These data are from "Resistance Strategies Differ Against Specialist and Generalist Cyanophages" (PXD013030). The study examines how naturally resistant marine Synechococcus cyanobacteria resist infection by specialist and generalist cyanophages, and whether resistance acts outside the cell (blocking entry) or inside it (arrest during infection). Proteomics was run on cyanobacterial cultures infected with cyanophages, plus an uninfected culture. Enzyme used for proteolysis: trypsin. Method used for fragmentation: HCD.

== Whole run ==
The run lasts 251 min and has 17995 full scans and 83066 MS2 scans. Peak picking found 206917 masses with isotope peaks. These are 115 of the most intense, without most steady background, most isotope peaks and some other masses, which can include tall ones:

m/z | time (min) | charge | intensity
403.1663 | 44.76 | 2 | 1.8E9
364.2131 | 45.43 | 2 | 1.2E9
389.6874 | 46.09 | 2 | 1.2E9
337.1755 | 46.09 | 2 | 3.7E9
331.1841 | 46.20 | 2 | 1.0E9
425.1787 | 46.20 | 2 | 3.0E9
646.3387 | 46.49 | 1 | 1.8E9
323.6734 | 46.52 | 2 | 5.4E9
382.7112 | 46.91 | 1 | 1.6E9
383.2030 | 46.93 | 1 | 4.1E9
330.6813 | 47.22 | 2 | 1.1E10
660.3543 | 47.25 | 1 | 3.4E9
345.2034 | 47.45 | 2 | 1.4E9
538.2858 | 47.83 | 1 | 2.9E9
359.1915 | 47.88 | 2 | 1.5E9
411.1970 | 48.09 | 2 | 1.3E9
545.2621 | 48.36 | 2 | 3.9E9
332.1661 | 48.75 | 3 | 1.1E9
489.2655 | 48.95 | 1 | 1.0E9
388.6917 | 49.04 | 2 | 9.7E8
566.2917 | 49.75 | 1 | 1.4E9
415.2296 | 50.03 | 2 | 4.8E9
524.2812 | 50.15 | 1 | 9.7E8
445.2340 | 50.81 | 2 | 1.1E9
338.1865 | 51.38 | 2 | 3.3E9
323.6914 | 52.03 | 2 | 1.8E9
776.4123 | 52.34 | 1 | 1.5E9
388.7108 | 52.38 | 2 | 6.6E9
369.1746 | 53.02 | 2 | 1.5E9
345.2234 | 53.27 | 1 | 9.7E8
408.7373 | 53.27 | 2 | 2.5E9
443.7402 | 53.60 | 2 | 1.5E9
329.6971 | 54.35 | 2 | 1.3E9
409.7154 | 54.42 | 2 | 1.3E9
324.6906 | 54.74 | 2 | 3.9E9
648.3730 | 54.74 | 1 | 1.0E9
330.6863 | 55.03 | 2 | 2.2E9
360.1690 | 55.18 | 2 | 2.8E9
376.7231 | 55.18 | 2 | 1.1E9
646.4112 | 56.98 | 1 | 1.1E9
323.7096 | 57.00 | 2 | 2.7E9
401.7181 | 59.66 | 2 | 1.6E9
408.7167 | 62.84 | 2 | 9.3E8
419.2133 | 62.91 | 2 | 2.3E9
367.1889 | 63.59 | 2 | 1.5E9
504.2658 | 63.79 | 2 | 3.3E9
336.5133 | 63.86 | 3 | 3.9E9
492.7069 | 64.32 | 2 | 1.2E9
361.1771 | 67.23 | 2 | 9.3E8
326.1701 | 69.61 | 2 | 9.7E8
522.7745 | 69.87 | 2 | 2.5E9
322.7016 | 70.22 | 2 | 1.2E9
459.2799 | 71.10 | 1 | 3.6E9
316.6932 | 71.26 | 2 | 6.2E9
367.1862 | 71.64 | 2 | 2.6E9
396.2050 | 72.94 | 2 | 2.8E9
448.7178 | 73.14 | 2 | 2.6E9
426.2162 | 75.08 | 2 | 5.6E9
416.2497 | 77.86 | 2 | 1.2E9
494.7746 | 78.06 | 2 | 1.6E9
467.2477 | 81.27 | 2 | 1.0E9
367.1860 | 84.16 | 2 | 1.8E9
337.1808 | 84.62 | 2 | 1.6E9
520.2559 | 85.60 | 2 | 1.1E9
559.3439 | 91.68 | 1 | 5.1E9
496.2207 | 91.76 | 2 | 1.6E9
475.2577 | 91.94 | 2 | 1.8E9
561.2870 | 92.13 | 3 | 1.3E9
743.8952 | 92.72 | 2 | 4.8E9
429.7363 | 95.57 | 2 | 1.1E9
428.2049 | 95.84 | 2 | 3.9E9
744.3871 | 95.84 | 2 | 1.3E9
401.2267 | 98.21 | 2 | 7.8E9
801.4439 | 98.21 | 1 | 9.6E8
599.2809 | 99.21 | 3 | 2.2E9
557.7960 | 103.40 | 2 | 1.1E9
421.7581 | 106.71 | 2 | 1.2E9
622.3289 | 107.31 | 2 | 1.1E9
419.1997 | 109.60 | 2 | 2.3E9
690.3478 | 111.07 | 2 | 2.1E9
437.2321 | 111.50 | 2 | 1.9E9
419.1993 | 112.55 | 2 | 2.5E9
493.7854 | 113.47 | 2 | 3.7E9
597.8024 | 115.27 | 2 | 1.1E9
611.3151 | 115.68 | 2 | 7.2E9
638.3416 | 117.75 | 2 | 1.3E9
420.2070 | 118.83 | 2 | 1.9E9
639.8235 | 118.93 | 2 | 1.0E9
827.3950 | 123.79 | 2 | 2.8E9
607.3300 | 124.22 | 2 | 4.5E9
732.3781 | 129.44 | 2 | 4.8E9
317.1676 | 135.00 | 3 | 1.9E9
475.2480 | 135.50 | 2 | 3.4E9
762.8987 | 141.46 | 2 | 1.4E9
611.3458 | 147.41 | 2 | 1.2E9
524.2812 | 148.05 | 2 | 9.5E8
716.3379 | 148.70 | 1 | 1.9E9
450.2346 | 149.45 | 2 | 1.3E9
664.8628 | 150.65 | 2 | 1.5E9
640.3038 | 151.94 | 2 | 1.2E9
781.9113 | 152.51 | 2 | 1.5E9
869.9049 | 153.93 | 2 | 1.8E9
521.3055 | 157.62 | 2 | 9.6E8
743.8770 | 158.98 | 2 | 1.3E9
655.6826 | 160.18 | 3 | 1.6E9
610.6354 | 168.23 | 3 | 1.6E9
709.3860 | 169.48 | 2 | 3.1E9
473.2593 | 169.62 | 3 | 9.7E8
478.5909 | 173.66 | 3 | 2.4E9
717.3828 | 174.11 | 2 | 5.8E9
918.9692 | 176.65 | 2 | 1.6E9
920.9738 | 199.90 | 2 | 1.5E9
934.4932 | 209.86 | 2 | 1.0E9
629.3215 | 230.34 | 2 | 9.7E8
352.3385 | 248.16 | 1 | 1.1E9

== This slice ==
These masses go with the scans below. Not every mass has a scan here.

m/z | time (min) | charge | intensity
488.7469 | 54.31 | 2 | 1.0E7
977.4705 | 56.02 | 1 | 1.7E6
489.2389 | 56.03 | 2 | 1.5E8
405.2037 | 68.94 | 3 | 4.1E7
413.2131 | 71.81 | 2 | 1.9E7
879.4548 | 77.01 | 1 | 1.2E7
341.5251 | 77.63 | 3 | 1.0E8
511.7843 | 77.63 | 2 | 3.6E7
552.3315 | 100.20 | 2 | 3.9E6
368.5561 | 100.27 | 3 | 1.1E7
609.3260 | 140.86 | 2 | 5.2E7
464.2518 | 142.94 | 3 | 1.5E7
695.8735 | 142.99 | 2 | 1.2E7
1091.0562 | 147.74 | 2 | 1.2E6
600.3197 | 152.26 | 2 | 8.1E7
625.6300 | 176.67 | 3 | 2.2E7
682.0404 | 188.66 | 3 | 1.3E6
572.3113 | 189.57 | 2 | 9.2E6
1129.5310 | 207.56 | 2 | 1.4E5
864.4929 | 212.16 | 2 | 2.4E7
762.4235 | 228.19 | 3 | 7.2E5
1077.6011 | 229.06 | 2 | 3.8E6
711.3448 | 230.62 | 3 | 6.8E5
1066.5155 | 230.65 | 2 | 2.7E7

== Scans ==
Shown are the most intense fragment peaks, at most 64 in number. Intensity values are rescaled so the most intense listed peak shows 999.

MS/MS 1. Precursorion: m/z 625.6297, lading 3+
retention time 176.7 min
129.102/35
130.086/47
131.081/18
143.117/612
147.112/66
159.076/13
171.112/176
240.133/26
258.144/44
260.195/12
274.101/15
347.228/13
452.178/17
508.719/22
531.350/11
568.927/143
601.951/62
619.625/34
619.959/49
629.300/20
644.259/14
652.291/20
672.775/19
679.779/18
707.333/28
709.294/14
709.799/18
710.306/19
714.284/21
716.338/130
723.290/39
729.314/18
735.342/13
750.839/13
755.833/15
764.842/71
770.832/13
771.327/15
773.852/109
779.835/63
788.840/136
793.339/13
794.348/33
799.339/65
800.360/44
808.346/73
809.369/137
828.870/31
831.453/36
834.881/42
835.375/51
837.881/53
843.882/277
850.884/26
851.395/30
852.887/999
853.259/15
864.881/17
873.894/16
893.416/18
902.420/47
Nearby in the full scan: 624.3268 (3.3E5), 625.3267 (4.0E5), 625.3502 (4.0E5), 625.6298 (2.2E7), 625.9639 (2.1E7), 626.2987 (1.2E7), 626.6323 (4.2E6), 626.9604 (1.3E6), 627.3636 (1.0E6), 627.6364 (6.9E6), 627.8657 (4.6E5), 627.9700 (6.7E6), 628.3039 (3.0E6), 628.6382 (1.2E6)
Ion assignments: none
Sequences that fit: none found

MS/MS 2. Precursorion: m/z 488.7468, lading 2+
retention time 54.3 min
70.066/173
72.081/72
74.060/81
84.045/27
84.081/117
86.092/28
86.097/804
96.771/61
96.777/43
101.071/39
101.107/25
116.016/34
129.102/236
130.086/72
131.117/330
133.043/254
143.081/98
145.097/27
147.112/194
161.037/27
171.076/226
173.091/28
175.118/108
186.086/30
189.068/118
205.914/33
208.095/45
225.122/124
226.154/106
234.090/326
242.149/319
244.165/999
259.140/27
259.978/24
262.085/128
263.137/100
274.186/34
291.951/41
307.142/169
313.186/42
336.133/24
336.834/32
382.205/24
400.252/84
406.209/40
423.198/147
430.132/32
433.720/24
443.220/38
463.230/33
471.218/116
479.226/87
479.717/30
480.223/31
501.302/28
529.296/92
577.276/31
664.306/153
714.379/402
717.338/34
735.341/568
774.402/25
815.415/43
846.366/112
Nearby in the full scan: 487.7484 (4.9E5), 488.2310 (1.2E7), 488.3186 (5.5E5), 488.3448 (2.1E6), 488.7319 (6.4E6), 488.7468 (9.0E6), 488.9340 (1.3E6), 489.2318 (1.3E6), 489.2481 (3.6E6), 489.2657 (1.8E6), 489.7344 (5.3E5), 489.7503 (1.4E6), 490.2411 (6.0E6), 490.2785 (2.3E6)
Ion assignments: 147.112 = y(1), 307.142 = y(2), 406.209 = y(3), 463.230 = y(4), 577.276 = y(5), 664.306 = y(6), 735.341 = y(7), 242.149 = b(2), 313.186 = b(3), 129.102 = y(1)-H2O, 130.086 = y(1)-NH3, 717.338 = y(7)-H2O, 846.366 = y(8)-NH3, 423.198 = y(8)-H2O++, 225.122 = b(2)-NH3, 382.205 = b(4)-H2O, 72.081 = imm(V), 84.045 = imm(Q-NH3), 84.081 = imm(K-NH3), 86.097 = imm(L/I), 101.071 = imm(Q), 101.107 = imm(K), 133.043 = imm(C(cam))
Sequences that fit:
1. LQASNGVC[Carbamidomethyl]K	99%

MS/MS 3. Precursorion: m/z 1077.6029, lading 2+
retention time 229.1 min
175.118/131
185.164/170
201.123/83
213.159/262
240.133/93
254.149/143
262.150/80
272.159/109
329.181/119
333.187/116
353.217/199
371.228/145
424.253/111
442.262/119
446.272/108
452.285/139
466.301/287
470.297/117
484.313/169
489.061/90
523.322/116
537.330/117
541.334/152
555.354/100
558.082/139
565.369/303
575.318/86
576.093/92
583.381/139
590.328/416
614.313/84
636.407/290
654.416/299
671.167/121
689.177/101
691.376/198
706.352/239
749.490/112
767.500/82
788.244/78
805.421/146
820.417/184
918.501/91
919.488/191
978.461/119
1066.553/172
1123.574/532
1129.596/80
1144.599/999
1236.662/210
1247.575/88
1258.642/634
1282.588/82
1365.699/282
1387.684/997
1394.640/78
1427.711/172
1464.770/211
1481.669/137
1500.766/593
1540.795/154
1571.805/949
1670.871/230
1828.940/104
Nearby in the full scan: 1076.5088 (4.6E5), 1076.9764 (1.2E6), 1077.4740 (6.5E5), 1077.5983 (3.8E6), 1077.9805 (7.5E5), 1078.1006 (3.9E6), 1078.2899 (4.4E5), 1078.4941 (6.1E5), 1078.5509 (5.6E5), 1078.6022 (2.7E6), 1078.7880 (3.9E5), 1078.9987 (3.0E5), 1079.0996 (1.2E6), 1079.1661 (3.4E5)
Ion assignments: 175.118 = y(1), 262.150 = y(2), 333.187 = y(3), 446.272 = y(4), 575.318 = y(5), 706.352 = y(6), 805.421 = y(7), 918.501 = y(8), 1144.599 = y(10), 1258.642 = y(11), 1387.684 = y(12), 1500.766 = y(13), 1571.805 = y(14), 1670.871 = y(15), 1828.940 = y(17), 213.159 = b(2), 484.313 = b(5), 583.381 = b(6), 654.416 = b(7), 767.500 = b(8), 466.301 = b(5)-H2O, 565.369 = b(6)-H2O, 636.407 = b(7)-H2O, 749.490 = b(8)-H2O, 185.164 = a(2), 201.123 = internal TV, 254.149 = internal LGT-H2O, 272.159 = internal LGT, 329.181 = internal GTVA, 371.228 = internal LGTV
Sequences that fit:
1. VILGTVAIENPELVMELASR	90%

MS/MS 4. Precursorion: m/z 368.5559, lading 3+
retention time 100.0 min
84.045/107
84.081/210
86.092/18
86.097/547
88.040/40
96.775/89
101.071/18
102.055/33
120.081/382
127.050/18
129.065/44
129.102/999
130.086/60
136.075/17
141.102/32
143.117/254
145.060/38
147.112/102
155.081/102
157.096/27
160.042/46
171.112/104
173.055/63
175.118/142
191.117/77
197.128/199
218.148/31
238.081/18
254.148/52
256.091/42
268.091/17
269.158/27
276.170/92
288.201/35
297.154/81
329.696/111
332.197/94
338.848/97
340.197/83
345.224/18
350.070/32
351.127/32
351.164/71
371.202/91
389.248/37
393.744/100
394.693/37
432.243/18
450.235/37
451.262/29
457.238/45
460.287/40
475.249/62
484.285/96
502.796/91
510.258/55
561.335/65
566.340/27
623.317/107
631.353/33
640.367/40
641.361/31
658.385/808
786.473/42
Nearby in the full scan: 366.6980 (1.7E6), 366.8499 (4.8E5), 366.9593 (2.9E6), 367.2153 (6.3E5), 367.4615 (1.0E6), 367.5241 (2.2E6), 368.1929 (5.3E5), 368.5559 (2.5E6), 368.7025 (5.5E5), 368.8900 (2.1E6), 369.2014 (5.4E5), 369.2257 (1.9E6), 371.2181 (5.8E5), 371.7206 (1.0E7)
Ion assignments: 175.118 = y(1), 288.201 = y(2), 389.248 = y(3), 460.287 = y(4), 561.335 = y(5), 658.385 = y(6), 329.696 = y(6)++, 786.473 = y(7), 393.744 = y(7)++, 502.796 = y(9)++, 171.112 = b(2), 641.361 = y(6)-NH3, 143.117 = a(2), 276.170 = internal FK, 84.081 = imm(K-NH3), 86.097 = imm(L/I), 120.081 = imm(F)
Sequences that fit:
1. VAFKPTATIR	99%

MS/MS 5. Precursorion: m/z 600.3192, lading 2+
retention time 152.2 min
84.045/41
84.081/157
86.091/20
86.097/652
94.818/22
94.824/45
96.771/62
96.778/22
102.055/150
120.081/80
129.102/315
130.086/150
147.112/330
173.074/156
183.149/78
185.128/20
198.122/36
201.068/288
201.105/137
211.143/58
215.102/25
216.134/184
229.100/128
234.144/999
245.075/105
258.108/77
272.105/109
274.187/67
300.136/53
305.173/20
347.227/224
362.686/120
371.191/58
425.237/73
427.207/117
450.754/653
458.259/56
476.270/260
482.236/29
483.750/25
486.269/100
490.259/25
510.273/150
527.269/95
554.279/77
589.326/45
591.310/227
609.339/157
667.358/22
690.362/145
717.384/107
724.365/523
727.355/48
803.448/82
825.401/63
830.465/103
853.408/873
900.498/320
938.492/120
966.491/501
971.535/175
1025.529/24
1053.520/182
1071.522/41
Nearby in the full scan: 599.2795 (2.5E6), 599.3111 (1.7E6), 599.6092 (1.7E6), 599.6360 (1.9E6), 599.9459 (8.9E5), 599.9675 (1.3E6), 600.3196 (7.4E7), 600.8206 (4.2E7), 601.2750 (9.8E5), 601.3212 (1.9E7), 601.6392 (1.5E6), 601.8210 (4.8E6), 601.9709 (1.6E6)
Ion assignments: 147.112 = y(1), 234.144 = y(2), 347.227 = y(3), 476.270 = y(4), 690.362 = y(6), 803.448 = y(7), 900.498 = y(8), 450.754 = y(8)++, 300.136 = b(3), 510.273 = b(5), 609.339 = b(6), 724.365 = b(7), 853.408 = b(8), 966.491 = b(9), 1053.520 = b(10), 129.102 = y(1)-H2O, 130.086 = y(1)-NH3, 216.134 = y(2)-H2O, 458.259 = y(4)-H2O, 938.492 = a(9), 1025.529 = a(10), 183.149 = internal PI-CO, 211.143 = internal PI, 215.102 = internal VD, 245.075 = internal DE, 425.237 = internal PIVD, 554.279 = internal PIVDE, 667.358 = internal PIVDEI, 84.045 = imm(E-H2O), 84.081 = imm(K-NH3), 86.097 = imm(L/I), 102.055 = imm(E)
Sequences that fit:
1. MVS[Dehydrated]PIVDEISK	85%
2. anything else	15%

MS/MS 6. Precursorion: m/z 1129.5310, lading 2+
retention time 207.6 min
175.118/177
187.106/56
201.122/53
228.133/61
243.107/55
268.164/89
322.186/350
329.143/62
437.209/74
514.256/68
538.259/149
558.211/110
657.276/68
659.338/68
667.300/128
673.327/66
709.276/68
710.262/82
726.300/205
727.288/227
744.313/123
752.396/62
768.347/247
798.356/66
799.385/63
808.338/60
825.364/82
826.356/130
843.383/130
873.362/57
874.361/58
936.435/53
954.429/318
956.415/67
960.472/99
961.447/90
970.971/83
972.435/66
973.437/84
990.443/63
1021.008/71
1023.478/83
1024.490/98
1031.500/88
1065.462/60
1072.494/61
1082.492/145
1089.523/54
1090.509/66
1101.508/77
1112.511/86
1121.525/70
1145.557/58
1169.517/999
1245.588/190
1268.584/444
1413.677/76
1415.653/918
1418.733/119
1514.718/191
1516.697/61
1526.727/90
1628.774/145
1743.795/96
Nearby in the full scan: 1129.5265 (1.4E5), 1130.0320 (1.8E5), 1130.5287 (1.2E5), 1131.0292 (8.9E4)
Ion assignments: 175.118 = y(1), 322.186 = y(2), 437.209 = y(3), 538.259 = y(4), 667.300 = y(5), 768.347 = y(6), 954.429 = y(7), 1082.492 = y(8), 1169.517 = y(9), 1268.584 = y(10), 1415.653 = y(11), 1514.718 = y(12), 1628.774 = y(13), 1743.795 = y(14), 187.106 = b(2), 744.313 = b(7), 843.383 = b(8), 990.443 = b(9), 1089.523 = b(10), 1065.462 = y(8)-NH3, 268.164 = b(3)-H2O, 726.300 = b(7)-H2O, 727.288 = b(7)-NH3, 825.364 = b(8)-H2O, 826.356 = b(8)-NH3, 972.435 = b(9)-H2O, 1072.494 = b(10)-NH3, 329.143 = internal VDN
Sequences that fit:
1. VSVDNDNVFVSQWTETDFR	90%

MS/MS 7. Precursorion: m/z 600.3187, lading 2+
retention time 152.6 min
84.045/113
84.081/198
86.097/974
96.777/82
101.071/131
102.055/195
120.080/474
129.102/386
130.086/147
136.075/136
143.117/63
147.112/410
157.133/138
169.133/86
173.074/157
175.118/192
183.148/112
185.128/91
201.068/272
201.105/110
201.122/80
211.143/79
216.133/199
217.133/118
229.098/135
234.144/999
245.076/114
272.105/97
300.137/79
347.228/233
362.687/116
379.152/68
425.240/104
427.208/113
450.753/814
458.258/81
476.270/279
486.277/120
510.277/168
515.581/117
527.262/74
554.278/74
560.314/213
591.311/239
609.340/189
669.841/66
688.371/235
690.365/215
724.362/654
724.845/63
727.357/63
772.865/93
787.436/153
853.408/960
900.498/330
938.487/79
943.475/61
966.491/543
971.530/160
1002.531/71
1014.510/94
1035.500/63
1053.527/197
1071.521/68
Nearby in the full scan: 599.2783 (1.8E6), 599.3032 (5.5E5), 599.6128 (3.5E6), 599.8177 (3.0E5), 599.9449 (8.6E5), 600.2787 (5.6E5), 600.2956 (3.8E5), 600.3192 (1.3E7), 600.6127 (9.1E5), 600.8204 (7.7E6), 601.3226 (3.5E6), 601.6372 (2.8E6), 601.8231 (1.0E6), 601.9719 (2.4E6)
Same precursor as scan 5 and at about the same time. Recurring here: scan 5's b(10), y(1), y(2), y(3), y(4), y(6), y(8) and y(8)++.
Ion assignments: 147.112 = y(1), 234.144 = y(2), 347.228 = y(3), 476.270 = y(4), 690.365 = y(6), 900.498 = y(8), 450.753 = y(8)++, 300.137 = b(3), 510.277 = b(5), 609.340 = b(6), 724.362 = b(7), 853.408 = b(8), 966.491 = b(9), 1053.527 = b(10), 129.102 = y(1)-H2O, 130.086 = y(1)-NH3, 216.133 = y(2)-H2O, 458.258 = y(4)-H2O, 591.311 = p-H2O++, 183.148 = internal PI-CO, 201.122 = internal IS, 211.143 = internal PI, 245.076 = internal DE, 425.240 = internal PIVD, 554.278 = internal PIVDE, 84.045 = imm(E-H2O), 84.081 = imm(K-NH3), 86.097 = imm(L/I), 102.055 = imm(E)
Sequences that fit:
1. MVS[Dehydrated]PIVDEISK	85%
2. anything else	15%

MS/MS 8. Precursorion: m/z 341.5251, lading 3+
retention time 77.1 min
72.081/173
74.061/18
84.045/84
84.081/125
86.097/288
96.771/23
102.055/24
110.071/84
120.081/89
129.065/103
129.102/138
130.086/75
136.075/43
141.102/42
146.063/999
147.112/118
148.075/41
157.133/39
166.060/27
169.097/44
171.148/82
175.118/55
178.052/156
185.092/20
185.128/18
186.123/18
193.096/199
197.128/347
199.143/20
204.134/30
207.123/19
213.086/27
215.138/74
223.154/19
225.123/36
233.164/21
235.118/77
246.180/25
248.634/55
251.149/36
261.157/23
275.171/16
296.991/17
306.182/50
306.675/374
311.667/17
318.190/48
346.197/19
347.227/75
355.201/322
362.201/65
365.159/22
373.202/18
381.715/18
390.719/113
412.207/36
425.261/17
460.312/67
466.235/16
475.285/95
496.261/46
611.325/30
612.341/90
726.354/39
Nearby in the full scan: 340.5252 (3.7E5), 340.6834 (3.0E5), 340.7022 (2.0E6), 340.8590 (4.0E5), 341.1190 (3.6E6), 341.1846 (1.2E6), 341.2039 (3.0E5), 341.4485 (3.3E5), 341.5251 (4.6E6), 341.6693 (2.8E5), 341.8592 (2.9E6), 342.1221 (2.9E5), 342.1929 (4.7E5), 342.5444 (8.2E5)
Ion assignments: 147.112 = y(1), 74.061 = y(1)++, 204.134 = y(2), 275.171 = y(3), 362.201 = y(4), 475.285 = y(5), 612.341 = y(6), 306.675 = y(6)++, 355.201 = y(7)++, 390.719 = y(8)++, 129.102 = y(1)-H2O, 130.086 = y(1)-NH3, 186.123 = y(2)-H2O, 346.197 = y(7)-H2O++, 381.715 = y(8)-H2O++, 225.123 = b(2)-H2O, 102.055 = a(1), 215.138 = a(2), 84.045 = imm(E-H2O), 84.081 = imm(K-NH3), 86.097 = imm(L/I), 110.071 = imm(H)
Sequences that fit:
1. EIAPHLSAGK	99%

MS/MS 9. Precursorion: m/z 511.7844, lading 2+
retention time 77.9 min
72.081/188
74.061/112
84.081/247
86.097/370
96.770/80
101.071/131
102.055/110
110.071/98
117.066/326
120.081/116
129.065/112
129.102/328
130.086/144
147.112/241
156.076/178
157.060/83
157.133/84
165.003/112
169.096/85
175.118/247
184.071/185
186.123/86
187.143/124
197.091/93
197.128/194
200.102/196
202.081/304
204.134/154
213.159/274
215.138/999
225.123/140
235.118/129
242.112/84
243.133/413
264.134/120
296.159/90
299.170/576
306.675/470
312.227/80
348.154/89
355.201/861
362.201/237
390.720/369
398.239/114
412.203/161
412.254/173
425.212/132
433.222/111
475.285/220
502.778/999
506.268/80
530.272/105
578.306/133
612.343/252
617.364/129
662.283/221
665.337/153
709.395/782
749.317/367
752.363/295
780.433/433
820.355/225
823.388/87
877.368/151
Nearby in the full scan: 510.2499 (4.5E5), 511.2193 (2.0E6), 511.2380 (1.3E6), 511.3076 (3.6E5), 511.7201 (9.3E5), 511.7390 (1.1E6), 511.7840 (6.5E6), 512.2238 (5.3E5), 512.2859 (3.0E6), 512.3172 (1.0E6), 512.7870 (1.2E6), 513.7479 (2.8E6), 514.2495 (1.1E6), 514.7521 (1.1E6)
Same neutral mass as scan 8, at another charge. Recurring here: that scan's y(1), y(2), y(4), y(5), y(6), y(6)++, y(7)++ and y(8)++.
Ion assignments: 147.112 = y(1), 204.134 = y(2), 362.201 = y(4), 475.285 = y(5), 612.343 = y(6), 306.675 = y(6)++, 709.395 = y(7), 355.201 = y(7)++, 780.433 = y(8), 390.720 = y(8)++, 243.133 = b(2), 129.102 = y(1)-H2O, 130.086 = y(1)-NH3, 186.123 = y(2)-H2O, 225.123 = b(2)-H2O, 296.159 = b(3)-H2O, 530.272 = b(5)-H2O, 102.055 = a(1), 215.138 = a(2), 502.778 = p-H2O++, 101.071 = internal AG-CO, 129.065 = internal AG, 169.096 = internal AP, 235.118 = internal PH, 506.268 = internal PHLSA, 84.081 = imm(K-NH3), 86.097 = imm(L/I), 110.071 = imm(H)
Sequences that fit:
1. EIAPHLSAGK	99%

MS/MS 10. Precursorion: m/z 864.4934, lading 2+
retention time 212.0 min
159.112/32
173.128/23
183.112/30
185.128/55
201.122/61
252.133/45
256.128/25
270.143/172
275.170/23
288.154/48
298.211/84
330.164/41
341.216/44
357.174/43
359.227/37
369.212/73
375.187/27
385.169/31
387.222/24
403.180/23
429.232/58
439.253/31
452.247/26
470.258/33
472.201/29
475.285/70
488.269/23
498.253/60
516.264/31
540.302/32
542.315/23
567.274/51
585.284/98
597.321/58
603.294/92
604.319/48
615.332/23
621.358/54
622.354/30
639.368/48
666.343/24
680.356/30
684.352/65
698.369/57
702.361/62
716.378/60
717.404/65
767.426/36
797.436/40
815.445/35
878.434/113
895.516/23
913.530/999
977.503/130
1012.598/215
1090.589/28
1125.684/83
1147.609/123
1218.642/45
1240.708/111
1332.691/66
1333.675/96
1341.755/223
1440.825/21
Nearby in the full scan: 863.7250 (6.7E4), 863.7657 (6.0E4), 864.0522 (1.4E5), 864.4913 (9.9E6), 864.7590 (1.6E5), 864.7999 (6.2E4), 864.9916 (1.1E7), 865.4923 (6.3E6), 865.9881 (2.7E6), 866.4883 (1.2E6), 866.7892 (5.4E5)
Ion assignments: 275.170 = y(2), 475.285 = y(4), 717.404 = y(6), 913.530 = y(8), 1012.598 = y(9), 1125.684 = y(10), 1240.708 = y(11), 1341.755 = y(12), 1440.825 = y(13), 201.122 = b(2), 288.154 = b(3), 387.222 = b(4), 488.269 = b(5), 603.294 = b(6), 716.378 = b(7), 815.445 = b(8), 895.516 = y(8)-H2O, 183.112 = b(2)-H2O, 270.143 = b(3)-H2O, 369.212 = b(4)-H2O, 470.258 = b(5)-H2O, 585.284 = b(6)-H2O, 698.369 = b(7)-H2O, 797.436 = b(8)-H2O, 173.128 = a(2), 359.227 = a(4), 330.164 = internal TDL, 375.187 = internal SSVT, 403.180 = internal SVTD, 429.232 = internal VTDL, 439.253 = internal PVLE, 540.302 = internal PVLET, 639.368 = internal PVLETV
Sequences that fit:
1. ISSVTDLVPVLETVQK	99%
Likely co-fragmented peptide: IALVNAGIVGMTVSEVR (2+, m/z 864.99): 185.128 = b(2), 298.211 = b(3), 878.434 = y(8), 977.503 = y(9), 1090.589 = y(10), 1147.609 = y(11), 1218.642 = y(12), 1332.691 = y(13)

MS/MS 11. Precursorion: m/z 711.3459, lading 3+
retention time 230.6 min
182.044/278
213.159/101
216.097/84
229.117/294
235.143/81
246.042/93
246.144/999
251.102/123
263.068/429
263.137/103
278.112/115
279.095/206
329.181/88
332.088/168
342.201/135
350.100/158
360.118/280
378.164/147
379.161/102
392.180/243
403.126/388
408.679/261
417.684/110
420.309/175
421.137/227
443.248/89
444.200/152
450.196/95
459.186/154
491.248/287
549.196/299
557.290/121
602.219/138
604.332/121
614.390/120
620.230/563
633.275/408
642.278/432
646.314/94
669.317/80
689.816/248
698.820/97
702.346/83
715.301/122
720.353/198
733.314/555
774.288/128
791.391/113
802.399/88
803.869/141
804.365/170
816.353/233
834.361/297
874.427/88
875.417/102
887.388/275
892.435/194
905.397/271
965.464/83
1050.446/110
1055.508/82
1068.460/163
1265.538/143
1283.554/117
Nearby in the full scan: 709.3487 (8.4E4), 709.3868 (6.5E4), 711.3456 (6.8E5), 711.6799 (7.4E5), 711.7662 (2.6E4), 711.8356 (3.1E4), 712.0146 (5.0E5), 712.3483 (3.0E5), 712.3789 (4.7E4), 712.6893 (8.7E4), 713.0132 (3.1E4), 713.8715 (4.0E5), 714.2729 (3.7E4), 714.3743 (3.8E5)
Ion assignments: 246.144 = y(2), 263.068 = b(2), 350.100 = b(3), 421.137 = b(4), 549.196 = b(5), 620.230 = b(6), 733.314 = b(7), 834.361 = b(8), 905.397 = b(9), 1068.460 = b(10), 1283.554 = b(12), 229.117 = y(2)-NH3, 491.248 = y(4)-NH3, 332.088 = b(3)-H2O, 403.126 = b(4)-H2O, 602.219 = b(6)-H2O, 669.317 = b(7)-CH4SO, 715.301 = b(7)-H2O, 816.353 = b(8)-H2O, 887.388 = b(9)-H2O, 1050.446 = b(10)-H2O, 1265.538 = b(12)-H2O, 213.159 = internal VI, 216.097 = internal NT, 235.143 = internal YV-CO, 251.102 = internal DY-CO, 263.137 = internal YV, 278.112 = internal YN, 279.095 = internal DY, 329.181 = internal NTL, 342.201 = internal LLD, 378.164 = internal DYV, 379.161 = internal YNT, 392.180 = internal LDY, 443.248 = internal TLLD, 450.196 = internal TAYN
Sequences that fit:
1. DM[Oxidation]SAQALTAYNTLLDYVIN	99%

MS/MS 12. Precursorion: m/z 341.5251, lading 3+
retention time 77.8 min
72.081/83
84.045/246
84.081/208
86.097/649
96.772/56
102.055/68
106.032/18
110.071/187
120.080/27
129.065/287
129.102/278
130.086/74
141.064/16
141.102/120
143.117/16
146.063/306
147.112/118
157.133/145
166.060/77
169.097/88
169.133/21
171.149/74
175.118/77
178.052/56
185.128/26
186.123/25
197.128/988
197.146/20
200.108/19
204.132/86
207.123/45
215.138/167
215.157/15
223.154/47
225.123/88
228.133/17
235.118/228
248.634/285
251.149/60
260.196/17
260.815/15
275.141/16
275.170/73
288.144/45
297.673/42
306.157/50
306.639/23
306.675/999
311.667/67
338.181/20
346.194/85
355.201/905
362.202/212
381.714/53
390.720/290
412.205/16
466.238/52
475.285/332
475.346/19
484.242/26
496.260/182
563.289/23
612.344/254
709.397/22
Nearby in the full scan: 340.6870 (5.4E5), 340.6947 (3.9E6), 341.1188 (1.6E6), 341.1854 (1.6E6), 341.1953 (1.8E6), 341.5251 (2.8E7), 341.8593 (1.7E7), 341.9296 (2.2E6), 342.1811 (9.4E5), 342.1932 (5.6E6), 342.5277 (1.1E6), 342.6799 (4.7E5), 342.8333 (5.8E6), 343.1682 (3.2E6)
Same precursor as scan 8. Shared peaks include that scan's y(2), y(3), y(4), y(5), y(6), y(6)++, y(7)++ and y(8)++.
Ion assignments: 147.112 = y(1), 204.132 = y(2), 275.170 = y(3), 362.202 = y(4), 475.285 = y(5), 612.344 = y(6), 306.675 = y(6)++, 709.397 = y(7), 355.201 = y(7)++, 390.720 = y(8)++, 260.815 = y(8)+++, 129.102 = y(1)-H2O, 130.086 = y(1)-NH3, 186.123 = y(2)-H2O, 297.673 = y(6)-H2O++, 346.194 = y(7)-H2O++, 381.714 = y(8)-H2O++, 225.123 = b(2)-H2O, 102.055 = a(1), 215.138 = a(2), 129.065 = internal AG, 141.102 = internal AP-CO, 157.133 = internal IA-CO, 169.097 = internal AP, 185.128 = internal IA, 207.123 = internal PH-CO, 223.154 = internal HL-CO, 235.118 = internal PH, 251.149 = internal HL, 306.157 = internal APH, 338.181 = internal HLS, 563.289 = internal PHLSAG, 84.045 = imm(E-H2O), 84.081 = imm(K-NH3), 86.097 = imm(L/I), 110.071 = imm(H)
Sequences that fit:
1. EIAPHLSAGK	99%

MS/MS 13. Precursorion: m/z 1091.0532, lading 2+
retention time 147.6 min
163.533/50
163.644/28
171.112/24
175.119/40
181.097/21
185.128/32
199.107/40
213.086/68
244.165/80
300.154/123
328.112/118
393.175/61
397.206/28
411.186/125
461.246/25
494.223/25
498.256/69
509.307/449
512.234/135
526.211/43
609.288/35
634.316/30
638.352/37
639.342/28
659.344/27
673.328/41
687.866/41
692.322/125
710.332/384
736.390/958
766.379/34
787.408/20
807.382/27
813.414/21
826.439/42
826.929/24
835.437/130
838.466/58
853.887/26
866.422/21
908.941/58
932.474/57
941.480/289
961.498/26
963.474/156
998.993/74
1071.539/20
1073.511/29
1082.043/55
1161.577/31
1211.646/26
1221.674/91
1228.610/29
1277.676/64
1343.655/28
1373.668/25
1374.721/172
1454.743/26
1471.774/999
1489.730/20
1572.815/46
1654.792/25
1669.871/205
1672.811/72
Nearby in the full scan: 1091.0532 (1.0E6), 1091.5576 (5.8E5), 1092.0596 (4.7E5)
Ion assignments: 244.165 = y(2), 509.307 = y(5), 638.352 = y(6), 838.466 = y(8), 1277.676 = y(12), 639.342 = y(12)++, 1374.721 = y(13), 687.866 = y(13)++, 1471.774 = y(14), 736.390 = y(14)++, 1572.815 = y(15), 1669.871 = y(16), 835.437 = y(16)++, 941.480 = y(18)++, 998.993 = y(19)++, 185.128 = b(2), 300.154 = b(3), 397.206 = b(4), 512.234 = b(5), 609.288 = b(6), 710.332 = b(7), 807.382 = b(8), 1343.655 = b(13), 1672.811 = b(16), 1454.743 = y(14)-NH3, 826.439 = y(16)-H2O++, 826.929 = y(16)-NH3++, 932.474 = y(18)-H2O++, 494.223 = b(5)-H2O, 692.322 = b(7)-H2O, 1654.792 = b(16)-H2O, 1082.043 = p-H2O++, 171.112 = internal PT-CO, 181.097 = internal PT-H2O, 199.107 = internal PT, 213.086 = internal DP, 328.112 = internal DPD, 411.186 = internal PDPT, 634.316 = internal PPPENV
Sequences that fit:
1. IADPDPTPPPENVSLEPPAPK	99%

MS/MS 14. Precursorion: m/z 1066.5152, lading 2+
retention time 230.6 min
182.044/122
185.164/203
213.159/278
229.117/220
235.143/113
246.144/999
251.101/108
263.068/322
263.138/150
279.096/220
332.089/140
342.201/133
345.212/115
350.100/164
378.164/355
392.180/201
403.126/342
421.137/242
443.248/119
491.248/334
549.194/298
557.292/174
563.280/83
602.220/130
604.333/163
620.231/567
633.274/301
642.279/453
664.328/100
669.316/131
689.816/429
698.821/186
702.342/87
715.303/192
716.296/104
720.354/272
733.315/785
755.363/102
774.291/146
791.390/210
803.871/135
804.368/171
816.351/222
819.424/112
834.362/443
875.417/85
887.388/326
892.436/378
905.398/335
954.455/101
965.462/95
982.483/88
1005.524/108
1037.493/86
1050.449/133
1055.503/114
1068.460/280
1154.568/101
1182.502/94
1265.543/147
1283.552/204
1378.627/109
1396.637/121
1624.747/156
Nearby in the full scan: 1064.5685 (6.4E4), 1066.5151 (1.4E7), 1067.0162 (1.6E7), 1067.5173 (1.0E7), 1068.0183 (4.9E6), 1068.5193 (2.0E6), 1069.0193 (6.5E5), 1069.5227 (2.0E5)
Same neutral mass as scan 11, in a different charge state and at about the same time. Shared peaks include scan 11's b(5), b(6), b(7), b(8), b(9), b(10), b(12) and y(2).
Ion assignments: 246.144 = y(2), 345.212 = y(3), 263.068 = b(2), 350.100 = b(3), 421.137 = b(4), 549.194 = b(5), 620.231 = b(6), 733.315 = b(7), 834.362 = b(8), 905.398 = b(9), 1068.460 = b(10), 1182.502 = b(11), 1283.552 = b(12), 1396.637 = b(13), 1624.747 = b(15), 229.117 = y(2)-NH3, 491.248 = y(4)-NH3, 332.089 = b(3)-H2O, 403.126 = b(4)-H2O, 602.220 = b(6)-H2O, 669.316 = b(7)-CH4SO, 715.303 = b(7)-H2O, 816.351 = b(8)-H2O, 887.388 = b(9)-H2O, 1050.449 = b(10)-H2O, 1265.543 = b(12)-H2O, 1378.627 = b(13)-H2O, 185.164 = internal VI-CO, 213.159 = internal VI, 235.143 = internal YV-CO, 251.101 = internal DY-CO, 263.138 = internal YV, 279.096 = internal DY, 342.201 = internal LLD, 378.164 = internal DYV, 392.180 = internal LDY, 443.248 = internal TLLD
Sequences that fit:
1. DM[Oxidation]SAQALTAYNTLLDYVIN	99%

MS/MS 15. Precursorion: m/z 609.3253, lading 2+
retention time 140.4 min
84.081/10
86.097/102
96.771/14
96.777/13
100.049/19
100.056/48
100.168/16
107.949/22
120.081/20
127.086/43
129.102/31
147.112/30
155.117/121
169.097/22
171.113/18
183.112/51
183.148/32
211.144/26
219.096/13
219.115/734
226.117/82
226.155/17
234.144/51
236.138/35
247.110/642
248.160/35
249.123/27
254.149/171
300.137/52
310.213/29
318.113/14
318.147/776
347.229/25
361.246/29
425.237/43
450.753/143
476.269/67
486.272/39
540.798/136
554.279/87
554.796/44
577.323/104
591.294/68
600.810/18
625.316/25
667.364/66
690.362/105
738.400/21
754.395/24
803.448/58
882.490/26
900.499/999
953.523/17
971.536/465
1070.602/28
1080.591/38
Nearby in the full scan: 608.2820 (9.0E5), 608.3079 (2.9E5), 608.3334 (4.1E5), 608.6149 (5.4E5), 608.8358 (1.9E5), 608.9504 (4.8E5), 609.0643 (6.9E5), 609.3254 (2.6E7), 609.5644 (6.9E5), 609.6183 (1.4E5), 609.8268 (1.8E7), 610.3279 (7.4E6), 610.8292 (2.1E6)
Relative to scan 5, the neutral mass is about 18.01 Da heavier. The peaks in common include scan 5's y(1), y(2), y(3), y(4), y(6), y(7), y(8) and y(8)++. Moved by the same mass: that scan's b(3) to 318.147.
Ion assignments: 147.112 = y(1), 234.144 = y(2), 347.229 = y(3), 476.269 = y(4), 591.294 = y(5), 690.362 = y(6), 803.448 = y(7), 900.499 = y(8), 450.753 = y(8)++, 318.147 = b(3), 129.102 = y(1)-H2O, 882.490 = y(8)-H2O, 300.137 = b(3)-H2O, 600.810 = p-NH3++, 183.148 = internal PI-CO, 211.144 = internal PI, 310.213 = internal PIV, 425.237 = internal PIVD, 554.279 = internal PIVDE, 667.364 = internal PIVDEI, 84.081 = imm(K-NH3), 86.097 = imm(L/I)
Sequences that fit:
1. MVSPIVDEISK	99%

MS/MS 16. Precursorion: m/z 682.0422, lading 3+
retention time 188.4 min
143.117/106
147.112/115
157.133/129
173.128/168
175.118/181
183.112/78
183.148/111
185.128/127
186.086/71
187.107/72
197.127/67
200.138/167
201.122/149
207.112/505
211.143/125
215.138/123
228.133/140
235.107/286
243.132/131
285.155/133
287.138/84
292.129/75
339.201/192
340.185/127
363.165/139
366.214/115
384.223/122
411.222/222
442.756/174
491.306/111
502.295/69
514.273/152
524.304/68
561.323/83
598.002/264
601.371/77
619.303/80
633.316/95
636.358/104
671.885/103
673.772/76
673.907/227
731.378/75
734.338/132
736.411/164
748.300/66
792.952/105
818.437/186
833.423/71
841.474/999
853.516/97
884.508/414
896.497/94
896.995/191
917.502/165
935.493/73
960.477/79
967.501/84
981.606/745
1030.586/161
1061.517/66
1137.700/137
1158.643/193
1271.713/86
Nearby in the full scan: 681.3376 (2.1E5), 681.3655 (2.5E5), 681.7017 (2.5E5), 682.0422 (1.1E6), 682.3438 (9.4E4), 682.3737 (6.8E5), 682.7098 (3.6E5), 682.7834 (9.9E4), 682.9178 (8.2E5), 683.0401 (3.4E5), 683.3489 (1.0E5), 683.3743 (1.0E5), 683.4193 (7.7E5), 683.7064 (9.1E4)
Ion assignments: 147.112 = y(1), 633.316 = y(6), 818.437 = y(7), 917.502 = y(8), 1030.586 = y(9), 1158.643 = y(10), 671.885 = y(12)++, 736.411 = y(13)++, 792.952 = y(14)++, 841.474 = y(15)++, 561.323 = y(15)+++, 235.107 = b(2), 363.165 = b(3), 200.138 = y(2)-H2O, 201.122 = y(2)-NH3, 187.107 = y(4)-NH3++, 896.497 = y(16)-H2O++, 896.995 = y(16)-NH3++, 207.112 = a(2), 339.201 = internal QPL, 340.185 = internal PLE, 411.222 = internal PLEA, 524.304 = internal PLEAI
Sequences that fit:
1. AYQPLEAIQLVK[Carbamidomethyl]ENATAK	90%

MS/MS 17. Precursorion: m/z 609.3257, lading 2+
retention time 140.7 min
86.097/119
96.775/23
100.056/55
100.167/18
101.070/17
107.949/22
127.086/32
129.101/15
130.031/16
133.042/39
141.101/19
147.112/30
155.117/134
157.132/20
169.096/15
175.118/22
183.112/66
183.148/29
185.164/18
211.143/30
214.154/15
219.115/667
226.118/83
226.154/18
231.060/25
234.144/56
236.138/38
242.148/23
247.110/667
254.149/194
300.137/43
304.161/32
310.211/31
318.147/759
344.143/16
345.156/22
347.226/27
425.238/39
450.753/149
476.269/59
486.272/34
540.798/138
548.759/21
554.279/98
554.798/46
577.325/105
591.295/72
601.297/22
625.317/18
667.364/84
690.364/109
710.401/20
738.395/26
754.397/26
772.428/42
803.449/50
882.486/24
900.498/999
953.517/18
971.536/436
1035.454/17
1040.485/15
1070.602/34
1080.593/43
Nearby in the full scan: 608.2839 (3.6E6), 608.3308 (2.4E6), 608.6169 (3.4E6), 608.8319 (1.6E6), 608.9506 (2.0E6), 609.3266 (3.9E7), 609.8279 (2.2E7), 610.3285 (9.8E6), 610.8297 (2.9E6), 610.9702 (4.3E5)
The same precursor as scan 15 and at about the same time. Shared peaks include scan 15's y(2), y(3), y(4), y(5), y(6), y(7), y(8) and y(8)++.
Ion assignments: 147.112 = y(1), 234.144 = y(2), 347.226 = y(3), 476.269 = y(4), 591.295 = y(5), 690.364 = y(6), 803.449 = y(7), 900.498 = y(8), 450.753 = y(8)++, 318.147 = b(3), 129.101 = y(1)-H2O, 882.486 = y(8)-H2O, 300.137 = b(3)-H2O, 183.148 = internal PI-CO, 211.143 = internal PI, 310.211 = internal PIV, 344.143 = internal VDE, 425.238 = internal PIVD, 554.279 = internal PIVDE, 667.364 = internal PIVDEI, 86.097 = imm(L/I)
Sequences that fit:
1. MVSPIVDEISK	99%

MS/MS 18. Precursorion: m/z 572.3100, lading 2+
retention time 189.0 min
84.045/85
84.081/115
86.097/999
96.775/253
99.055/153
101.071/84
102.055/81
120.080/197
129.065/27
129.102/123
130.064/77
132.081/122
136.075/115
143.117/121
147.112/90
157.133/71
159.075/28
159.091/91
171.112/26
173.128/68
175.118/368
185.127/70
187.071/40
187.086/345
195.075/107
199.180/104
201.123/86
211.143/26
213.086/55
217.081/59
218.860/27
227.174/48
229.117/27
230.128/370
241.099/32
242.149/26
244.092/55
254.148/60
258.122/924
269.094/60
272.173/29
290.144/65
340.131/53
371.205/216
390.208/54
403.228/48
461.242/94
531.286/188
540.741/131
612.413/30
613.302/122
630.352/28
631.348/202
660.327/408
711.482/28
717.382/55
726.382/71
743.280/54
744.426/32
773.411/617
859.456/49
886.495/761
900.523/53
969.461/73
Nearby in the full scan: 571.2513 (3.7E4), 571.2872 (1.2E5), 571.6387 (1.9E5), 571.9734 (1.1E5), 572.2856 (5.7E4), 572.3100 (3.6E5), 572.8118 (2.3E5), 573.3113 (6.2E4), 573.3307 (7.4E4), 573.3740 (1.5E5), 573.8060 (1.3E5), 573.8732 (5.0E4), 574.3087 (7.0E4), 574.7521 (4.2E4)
Ion assignments: 175.118 = y(1), 290.144 = y(2), 403.228 = y(3), 531.286 = y(4), 660.327 = y(5), 773.411 = y(6), 886.495 = y(7), 258.122 = b(2), 371.205 = b(3), 230.128 = a(2), 199.180 = internal LL-CO, 201.123 = internal ID-CO, 227.174 = internal LL, 229.117 = internal ID, 242.149 = internal QI, 84.045 = imm(E-H2O), 86.097 = imm(L/I), 101.071 = imm(Q), 102.055 = imm(E), 159.091 = imm(W)
Sequences that fit:
1. AWLLEQIDR	99%

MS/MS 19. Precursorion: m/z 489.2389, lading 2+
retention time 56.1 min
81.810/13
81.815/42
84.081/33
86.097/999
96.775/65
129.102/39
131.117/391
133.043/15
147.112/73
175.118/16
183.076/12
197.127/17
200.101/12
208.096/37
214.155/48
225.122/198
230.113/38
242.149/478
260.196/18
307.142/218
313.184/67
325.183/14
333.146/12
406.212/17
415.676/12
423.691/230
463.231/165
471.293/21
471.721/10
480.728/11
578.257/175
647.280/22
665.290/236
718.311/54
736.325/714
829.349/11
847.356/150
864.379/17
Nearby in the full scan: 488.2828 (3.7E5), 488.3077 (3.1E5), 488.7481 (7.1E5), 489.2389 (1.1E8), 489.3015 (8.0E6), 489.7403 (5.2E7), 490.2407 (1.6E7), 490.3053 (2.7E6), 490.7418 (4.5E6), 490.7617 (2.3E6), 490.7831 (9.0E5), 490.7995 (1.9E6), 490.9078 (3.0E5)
Relative to scan 2, the neutral mass is about 0.98 Da heavier. The peaks in common include that scan's b(2), b(3), y(1), y(2), y(3) and y(4). Moved by the same mass: scan 2's y(5) to 578.257, y(6) to 665.290, y(7) to 736.325.
Ion assignments: 147.112 = y(1), 307.142 = y(2), 406.212 = y(3), 463.231 = y(4), 578.257 = y(5), 665.290 = y(6), 333.146 = y(6)++, 736.325 = y(7), 864.379 = y(8), 242.149 = b(2), 313.184 = b(3), 129.102 = y(1)-H2O, 647.280 = y(6)-H2O, 718.311 = y(7)-H2O, 847.356 = y(8)-NH3, 423.691 = y(8)-H2O++, 225.122 = b(2)-NH3, 214.155 = a(2), 480.728 = p-NH3++, 200.101 = internal QA, 84.081 = imm(K-NH3), 86.097 = imm(L/I), 133.043 = imm(C(cam))
Sequences that fit:
1. LQASN[Deamidated]GVC[Carbamidomethyl]K	99%

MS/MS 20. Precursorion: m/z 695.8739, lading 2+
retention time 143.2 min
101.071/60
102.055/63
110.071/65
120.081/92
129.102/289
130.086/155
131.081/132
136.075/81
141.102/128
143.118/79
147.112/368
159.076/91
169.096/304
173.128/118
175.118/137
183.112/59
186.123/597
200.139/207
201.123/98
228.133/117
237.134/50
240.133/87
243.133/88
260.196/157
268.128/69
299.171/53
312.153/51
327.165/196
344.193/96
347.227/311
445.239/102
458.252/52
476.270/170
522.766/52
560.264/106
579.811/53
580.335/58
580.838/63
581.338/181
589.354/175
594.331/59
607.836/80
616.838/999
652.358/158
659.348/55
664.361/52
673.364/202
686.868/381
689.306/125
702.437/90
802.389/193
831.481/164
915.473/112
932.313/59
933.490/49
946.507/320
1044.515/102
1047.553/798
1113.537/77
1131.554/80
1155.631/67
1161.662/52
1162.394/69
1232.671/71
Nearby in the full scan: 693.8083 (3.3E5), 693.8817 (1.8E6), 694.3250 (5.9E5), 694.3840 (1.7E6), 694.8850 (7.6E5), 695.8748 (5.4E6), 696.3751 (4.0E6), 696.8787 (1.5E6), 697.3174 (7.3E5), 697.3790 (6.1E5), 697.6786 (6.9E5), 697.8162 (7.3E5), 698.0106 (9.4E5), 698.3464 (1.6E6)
Ion assignments: 147.112 = y(1), 260.196 = y(2), 347.227 = y(3), 476.270 = y(4), 589.354 = y(5), 702.437 = y(6), 831.481 = y(7), 946.507 = y(8), 1047.553 = y(9), 1232.671 = y(10), 616.838 = y(10)++, 652.358 = y(11)++, 159.076 = b(2), 344.193 = b(3), 445.239 = b(4), 560.264 = b(5), 689.306 = b(6), 802.389 = b(7), 915.473 = b(8), 1044.515 = b(9), 522.766 = b(9)++, 1131.554 = b(10), 129.102 = y(1)-H2O, 130.086 = y(1)-NH3, 607.836 = y(10)-H2O++, 327.165 = b(3)-NH3, 1113.537 = b(10)-H2O, 131.081 = a(2), 686.868 = p-H2O++, 173.128 = internal SL-CO, 183.112 = internal SL-H2O, 201.123 = internal SL, 243.133 = internal EI, 102.055 = imm(E)
Sequences that fit:
1. SAK[Carbamidomethyl]TDEILESLK	90%

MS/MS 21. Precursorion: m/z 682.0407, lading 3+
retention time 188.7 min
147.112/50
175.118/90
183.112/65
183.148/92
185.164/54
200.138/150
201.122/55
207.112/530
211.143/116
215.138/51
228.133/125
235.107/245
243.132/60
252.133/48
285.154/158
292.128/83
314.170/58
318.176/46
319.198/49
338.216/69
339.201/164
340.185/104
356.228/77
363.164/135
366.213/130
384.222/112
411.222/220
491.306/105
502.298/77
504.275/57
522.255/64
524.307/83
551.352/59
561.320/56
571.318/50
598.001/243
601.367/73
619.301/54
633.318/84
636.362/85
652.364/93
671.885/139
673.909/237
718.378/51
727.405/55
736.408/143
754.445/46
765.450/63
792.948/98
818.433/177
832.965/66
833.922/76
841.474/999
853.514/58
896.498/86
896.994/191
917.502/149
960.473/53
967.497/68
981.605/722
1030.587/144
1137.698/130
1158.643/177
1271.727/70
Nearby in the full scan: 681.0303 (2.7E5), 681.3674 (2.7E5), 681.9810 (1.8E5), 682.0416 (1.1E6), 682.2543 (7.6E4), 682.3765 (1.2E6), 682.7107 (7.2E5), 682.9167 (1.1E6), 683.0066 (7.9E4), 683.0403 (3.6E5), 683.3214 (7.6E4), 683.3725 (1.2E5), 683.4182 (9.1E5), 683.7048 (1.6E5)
The same precursor as scan 16 and at about the same time. The peaks in common include that scan's y(8), y(9), y(10), y(12)++, y(13)++, y(14)++, y(15)++ and y(15)+++.
Ion assignments: 147.112 = y(1), 319.198 = y(3), 504.275 = y(5), 633.318 = y(6), 818.433 = y(7), 917.502 = y(8), 1030.587 = y(9), 1158.643 = y(10), 1271.727 = y(11), 636.362 = y(11)++, 671.885 = y(12)++, 736.408 = y(13)++, 792.948 = y(14)++, 841.474 = y(15)++, 561.320 = y(15)+++, 235.107 = b(2), 363.164 = b(3), 200.138 = y(2)-H2O, 201.122 = y(2)-NH3, 571.318 = y(10)-NH3++, 727.405 = y(13)-H2O++, 832.965 = y(15)-NH3++, 896.498 = y(16)-H2O++, 896.994 = y(16)-NH3++, 207.112 = a(2), 183.148 = internal PL-CO, 211.143 = internal PL, 215.138 = internal LE-CO, 243.132 = internal LE, 292.128 = internal YQ, 314.170 = internal LEA, 339.201 = internal QPL, 340.185 = internal PLE, 411.222 = internal PLEA, 524.307 = internal PLEAI, 652.364 = internal PLEAIQ
Sequences that fit:
1. AYQPLEAIQLVK[Carbamidomethyl]ENATAK	75%
2. anything else	25%

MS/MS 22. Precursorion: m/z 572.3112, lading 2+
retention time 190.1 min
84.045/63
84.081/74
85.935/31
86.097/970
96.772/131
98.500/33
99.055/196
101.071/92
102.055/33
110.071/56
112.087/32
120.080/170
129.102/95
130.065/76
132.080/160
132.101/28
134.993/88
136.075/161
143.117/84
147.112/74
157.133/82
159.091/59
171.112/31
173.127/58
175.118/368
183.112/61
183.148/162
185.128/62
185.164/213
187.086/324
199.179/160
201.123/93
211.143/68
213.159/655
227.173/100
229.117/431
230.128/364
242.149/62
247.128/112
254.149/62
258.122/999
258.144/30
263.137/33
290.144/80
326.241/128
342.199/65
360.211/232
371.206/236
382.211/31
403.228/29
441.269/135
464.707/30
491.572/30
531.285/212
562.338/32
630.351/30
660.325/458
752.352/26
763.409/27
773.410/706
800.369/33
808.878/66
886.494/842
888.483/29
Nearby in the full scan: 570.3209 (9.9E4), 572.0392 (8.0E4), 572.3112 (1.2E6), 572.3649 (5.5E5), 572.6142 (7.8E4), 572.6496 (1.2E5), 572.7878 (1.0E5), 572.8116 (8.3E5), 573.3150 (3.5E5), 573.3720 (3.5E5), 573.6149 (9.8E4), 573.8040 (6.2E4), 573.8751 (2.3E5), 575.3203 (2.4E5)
The same precursor as scan 18. Shared peaks include scan 18's b(3), y(1), y(2), y(3), y(4), y(5), y(6) and y(7).
Ion assignments: 175.118 = y(1), 290.144 = y(2), 403.228 = y(3), 531.285 = y(4), 660.325 = y(5), 773.410 = y(6), 886.494 = y(7), 258.122 = b(2), 371.206 = b(3), 230.128 = a(2), 199.179 = internal LL-CO, 201.123 = internal ID-CO, 227.173 = internal LL, 229.117 = internal ID, 242.149 = internal QI, 84.045 = imm(E-H2O), 86.097 = imm(L/I), 101.071 = imm(Q), 102.055 = imm(E), 112.087 = imm(R-NH3), 159.091 = imm(W)
Sequences that fit:
1. AWLLEQIDR	99%

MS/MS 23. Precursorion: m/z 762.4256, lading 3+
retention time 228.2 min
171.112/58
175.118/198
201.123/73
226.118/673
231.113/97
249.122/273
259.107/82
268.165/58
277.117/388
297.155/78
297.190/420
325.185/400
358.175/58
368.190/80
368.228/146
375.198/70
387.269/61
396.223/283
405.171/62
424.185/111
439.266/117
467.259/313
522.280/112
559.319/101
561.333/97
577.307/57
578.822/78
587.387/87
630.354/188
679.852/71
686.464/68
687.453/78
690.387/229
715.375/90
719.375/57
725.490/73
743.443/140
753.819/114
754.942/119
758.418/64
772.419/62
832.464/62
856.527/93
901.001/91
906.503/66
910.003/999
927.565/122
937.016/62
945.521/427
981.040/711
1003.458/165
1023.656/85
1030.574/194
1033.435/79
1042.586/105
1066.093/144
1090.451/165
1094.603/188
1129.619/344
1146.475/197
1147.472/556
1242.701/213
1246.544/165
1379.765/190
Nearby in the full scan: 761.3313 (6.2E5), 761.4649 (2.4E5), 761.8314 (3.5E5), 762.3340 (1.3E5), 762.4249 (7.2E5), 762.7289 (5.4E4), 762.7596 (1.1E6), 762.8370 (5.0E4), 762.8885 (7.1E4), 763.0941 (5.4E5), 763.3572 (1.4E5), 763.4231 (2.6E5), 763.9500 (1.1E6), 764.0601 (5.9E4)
Ion assignments: 175.118 = y(1), 375.198 = y(3), 559.319 = y(5), 630.354 = y(6), 743.443 = y(7), 856.527 = y(8), 927.565 = y(9), 1042.586 = y(10), 1129.619 = y(11), 1242.701 = y(12), 1379.765 = y(13), 690.387 = y(13)++, 910.003 = y(18)++, 945.521 = y(19)++, 981.040 = y(20)++, 1030.574 = y(21)++, 1066.093 = y(22)++, 1094.603 = y(23)++, 226.118 = b(3), 325.185 = b(4), 396.223 = b(5), 467.259 = b(6), 906.503 = b(11), 522.280 = b(12)++, 578.822 = b(13)++, 679.852 = b(15)++, 715.375 = b(16)++, 358.175 = y(3)-NH3, 901.001 = y(18)-H2O++, 937.016 = y(19)-NH3++, 297.190 = a(4), 368.228 = a(5), 439.266 = a(6), 171.112 = internal AV, 201.123 = internal LS, 577.307 = internal PTAGLH
Sequences that fit:
1. PGAVAAPTAGLHLSDALLAAIAER	99%

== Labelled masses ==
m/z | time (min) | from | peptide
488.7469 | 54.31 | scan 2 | LQASNGVC[Carbamidomethyl]K
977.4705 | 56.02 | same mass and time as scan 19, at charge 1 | LQASN[Deamidated]GVC[Carbamidomethyl]K
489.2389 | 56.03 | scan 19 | LQASN[Deamidated]GVC[Carbamidomethyl]K
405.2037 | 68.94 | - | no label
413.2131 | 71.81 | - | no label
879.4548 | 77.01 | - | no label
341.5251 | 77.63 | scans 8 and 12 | EIAPHLSAGK
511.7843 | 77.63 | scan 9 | EIAPHLSAGK
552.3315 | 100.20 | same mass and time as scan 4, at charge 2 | VAFKPTATIR
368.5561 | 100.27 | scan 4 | VAFKPTATIR
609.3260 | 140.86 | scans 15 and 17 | MVSPIVDEISK
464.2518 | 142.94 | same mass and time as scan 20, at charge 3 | SAK[Carbamidomethyl]TDEILESLK
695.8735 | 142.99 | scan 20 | SAK[Carbamidomethyl]TDEILESLK
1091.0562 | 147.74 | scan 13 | IADPDPTPPPENVSLEPPAPK
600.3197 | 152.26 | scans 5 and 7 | MVS[Dehydrated]PIVDEISK
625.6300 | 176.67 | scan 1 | no label
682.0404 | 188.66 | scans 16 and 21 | AYQPLEAIQLVK[Carbamidomethyl]ENATAK
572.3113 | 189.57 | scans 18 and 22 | AWLLEQIDR
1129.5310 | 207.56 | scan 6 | VSVDNDNVFVSQWTETDFR
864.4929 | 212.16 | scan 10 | ISSVTDLVPVLETVQK
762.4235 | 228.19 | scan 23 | PGAVAAPTAGLHLSDALLAAIAER
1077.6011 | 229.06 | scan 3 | VILGTVAIENPELVMELASR
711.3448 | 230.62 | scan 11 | DM[Oxidation]SAQALTAYNTLLDYVIN
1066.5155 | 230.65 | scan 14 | DM[Oxidation]SAQALTAYNTLLDYVIN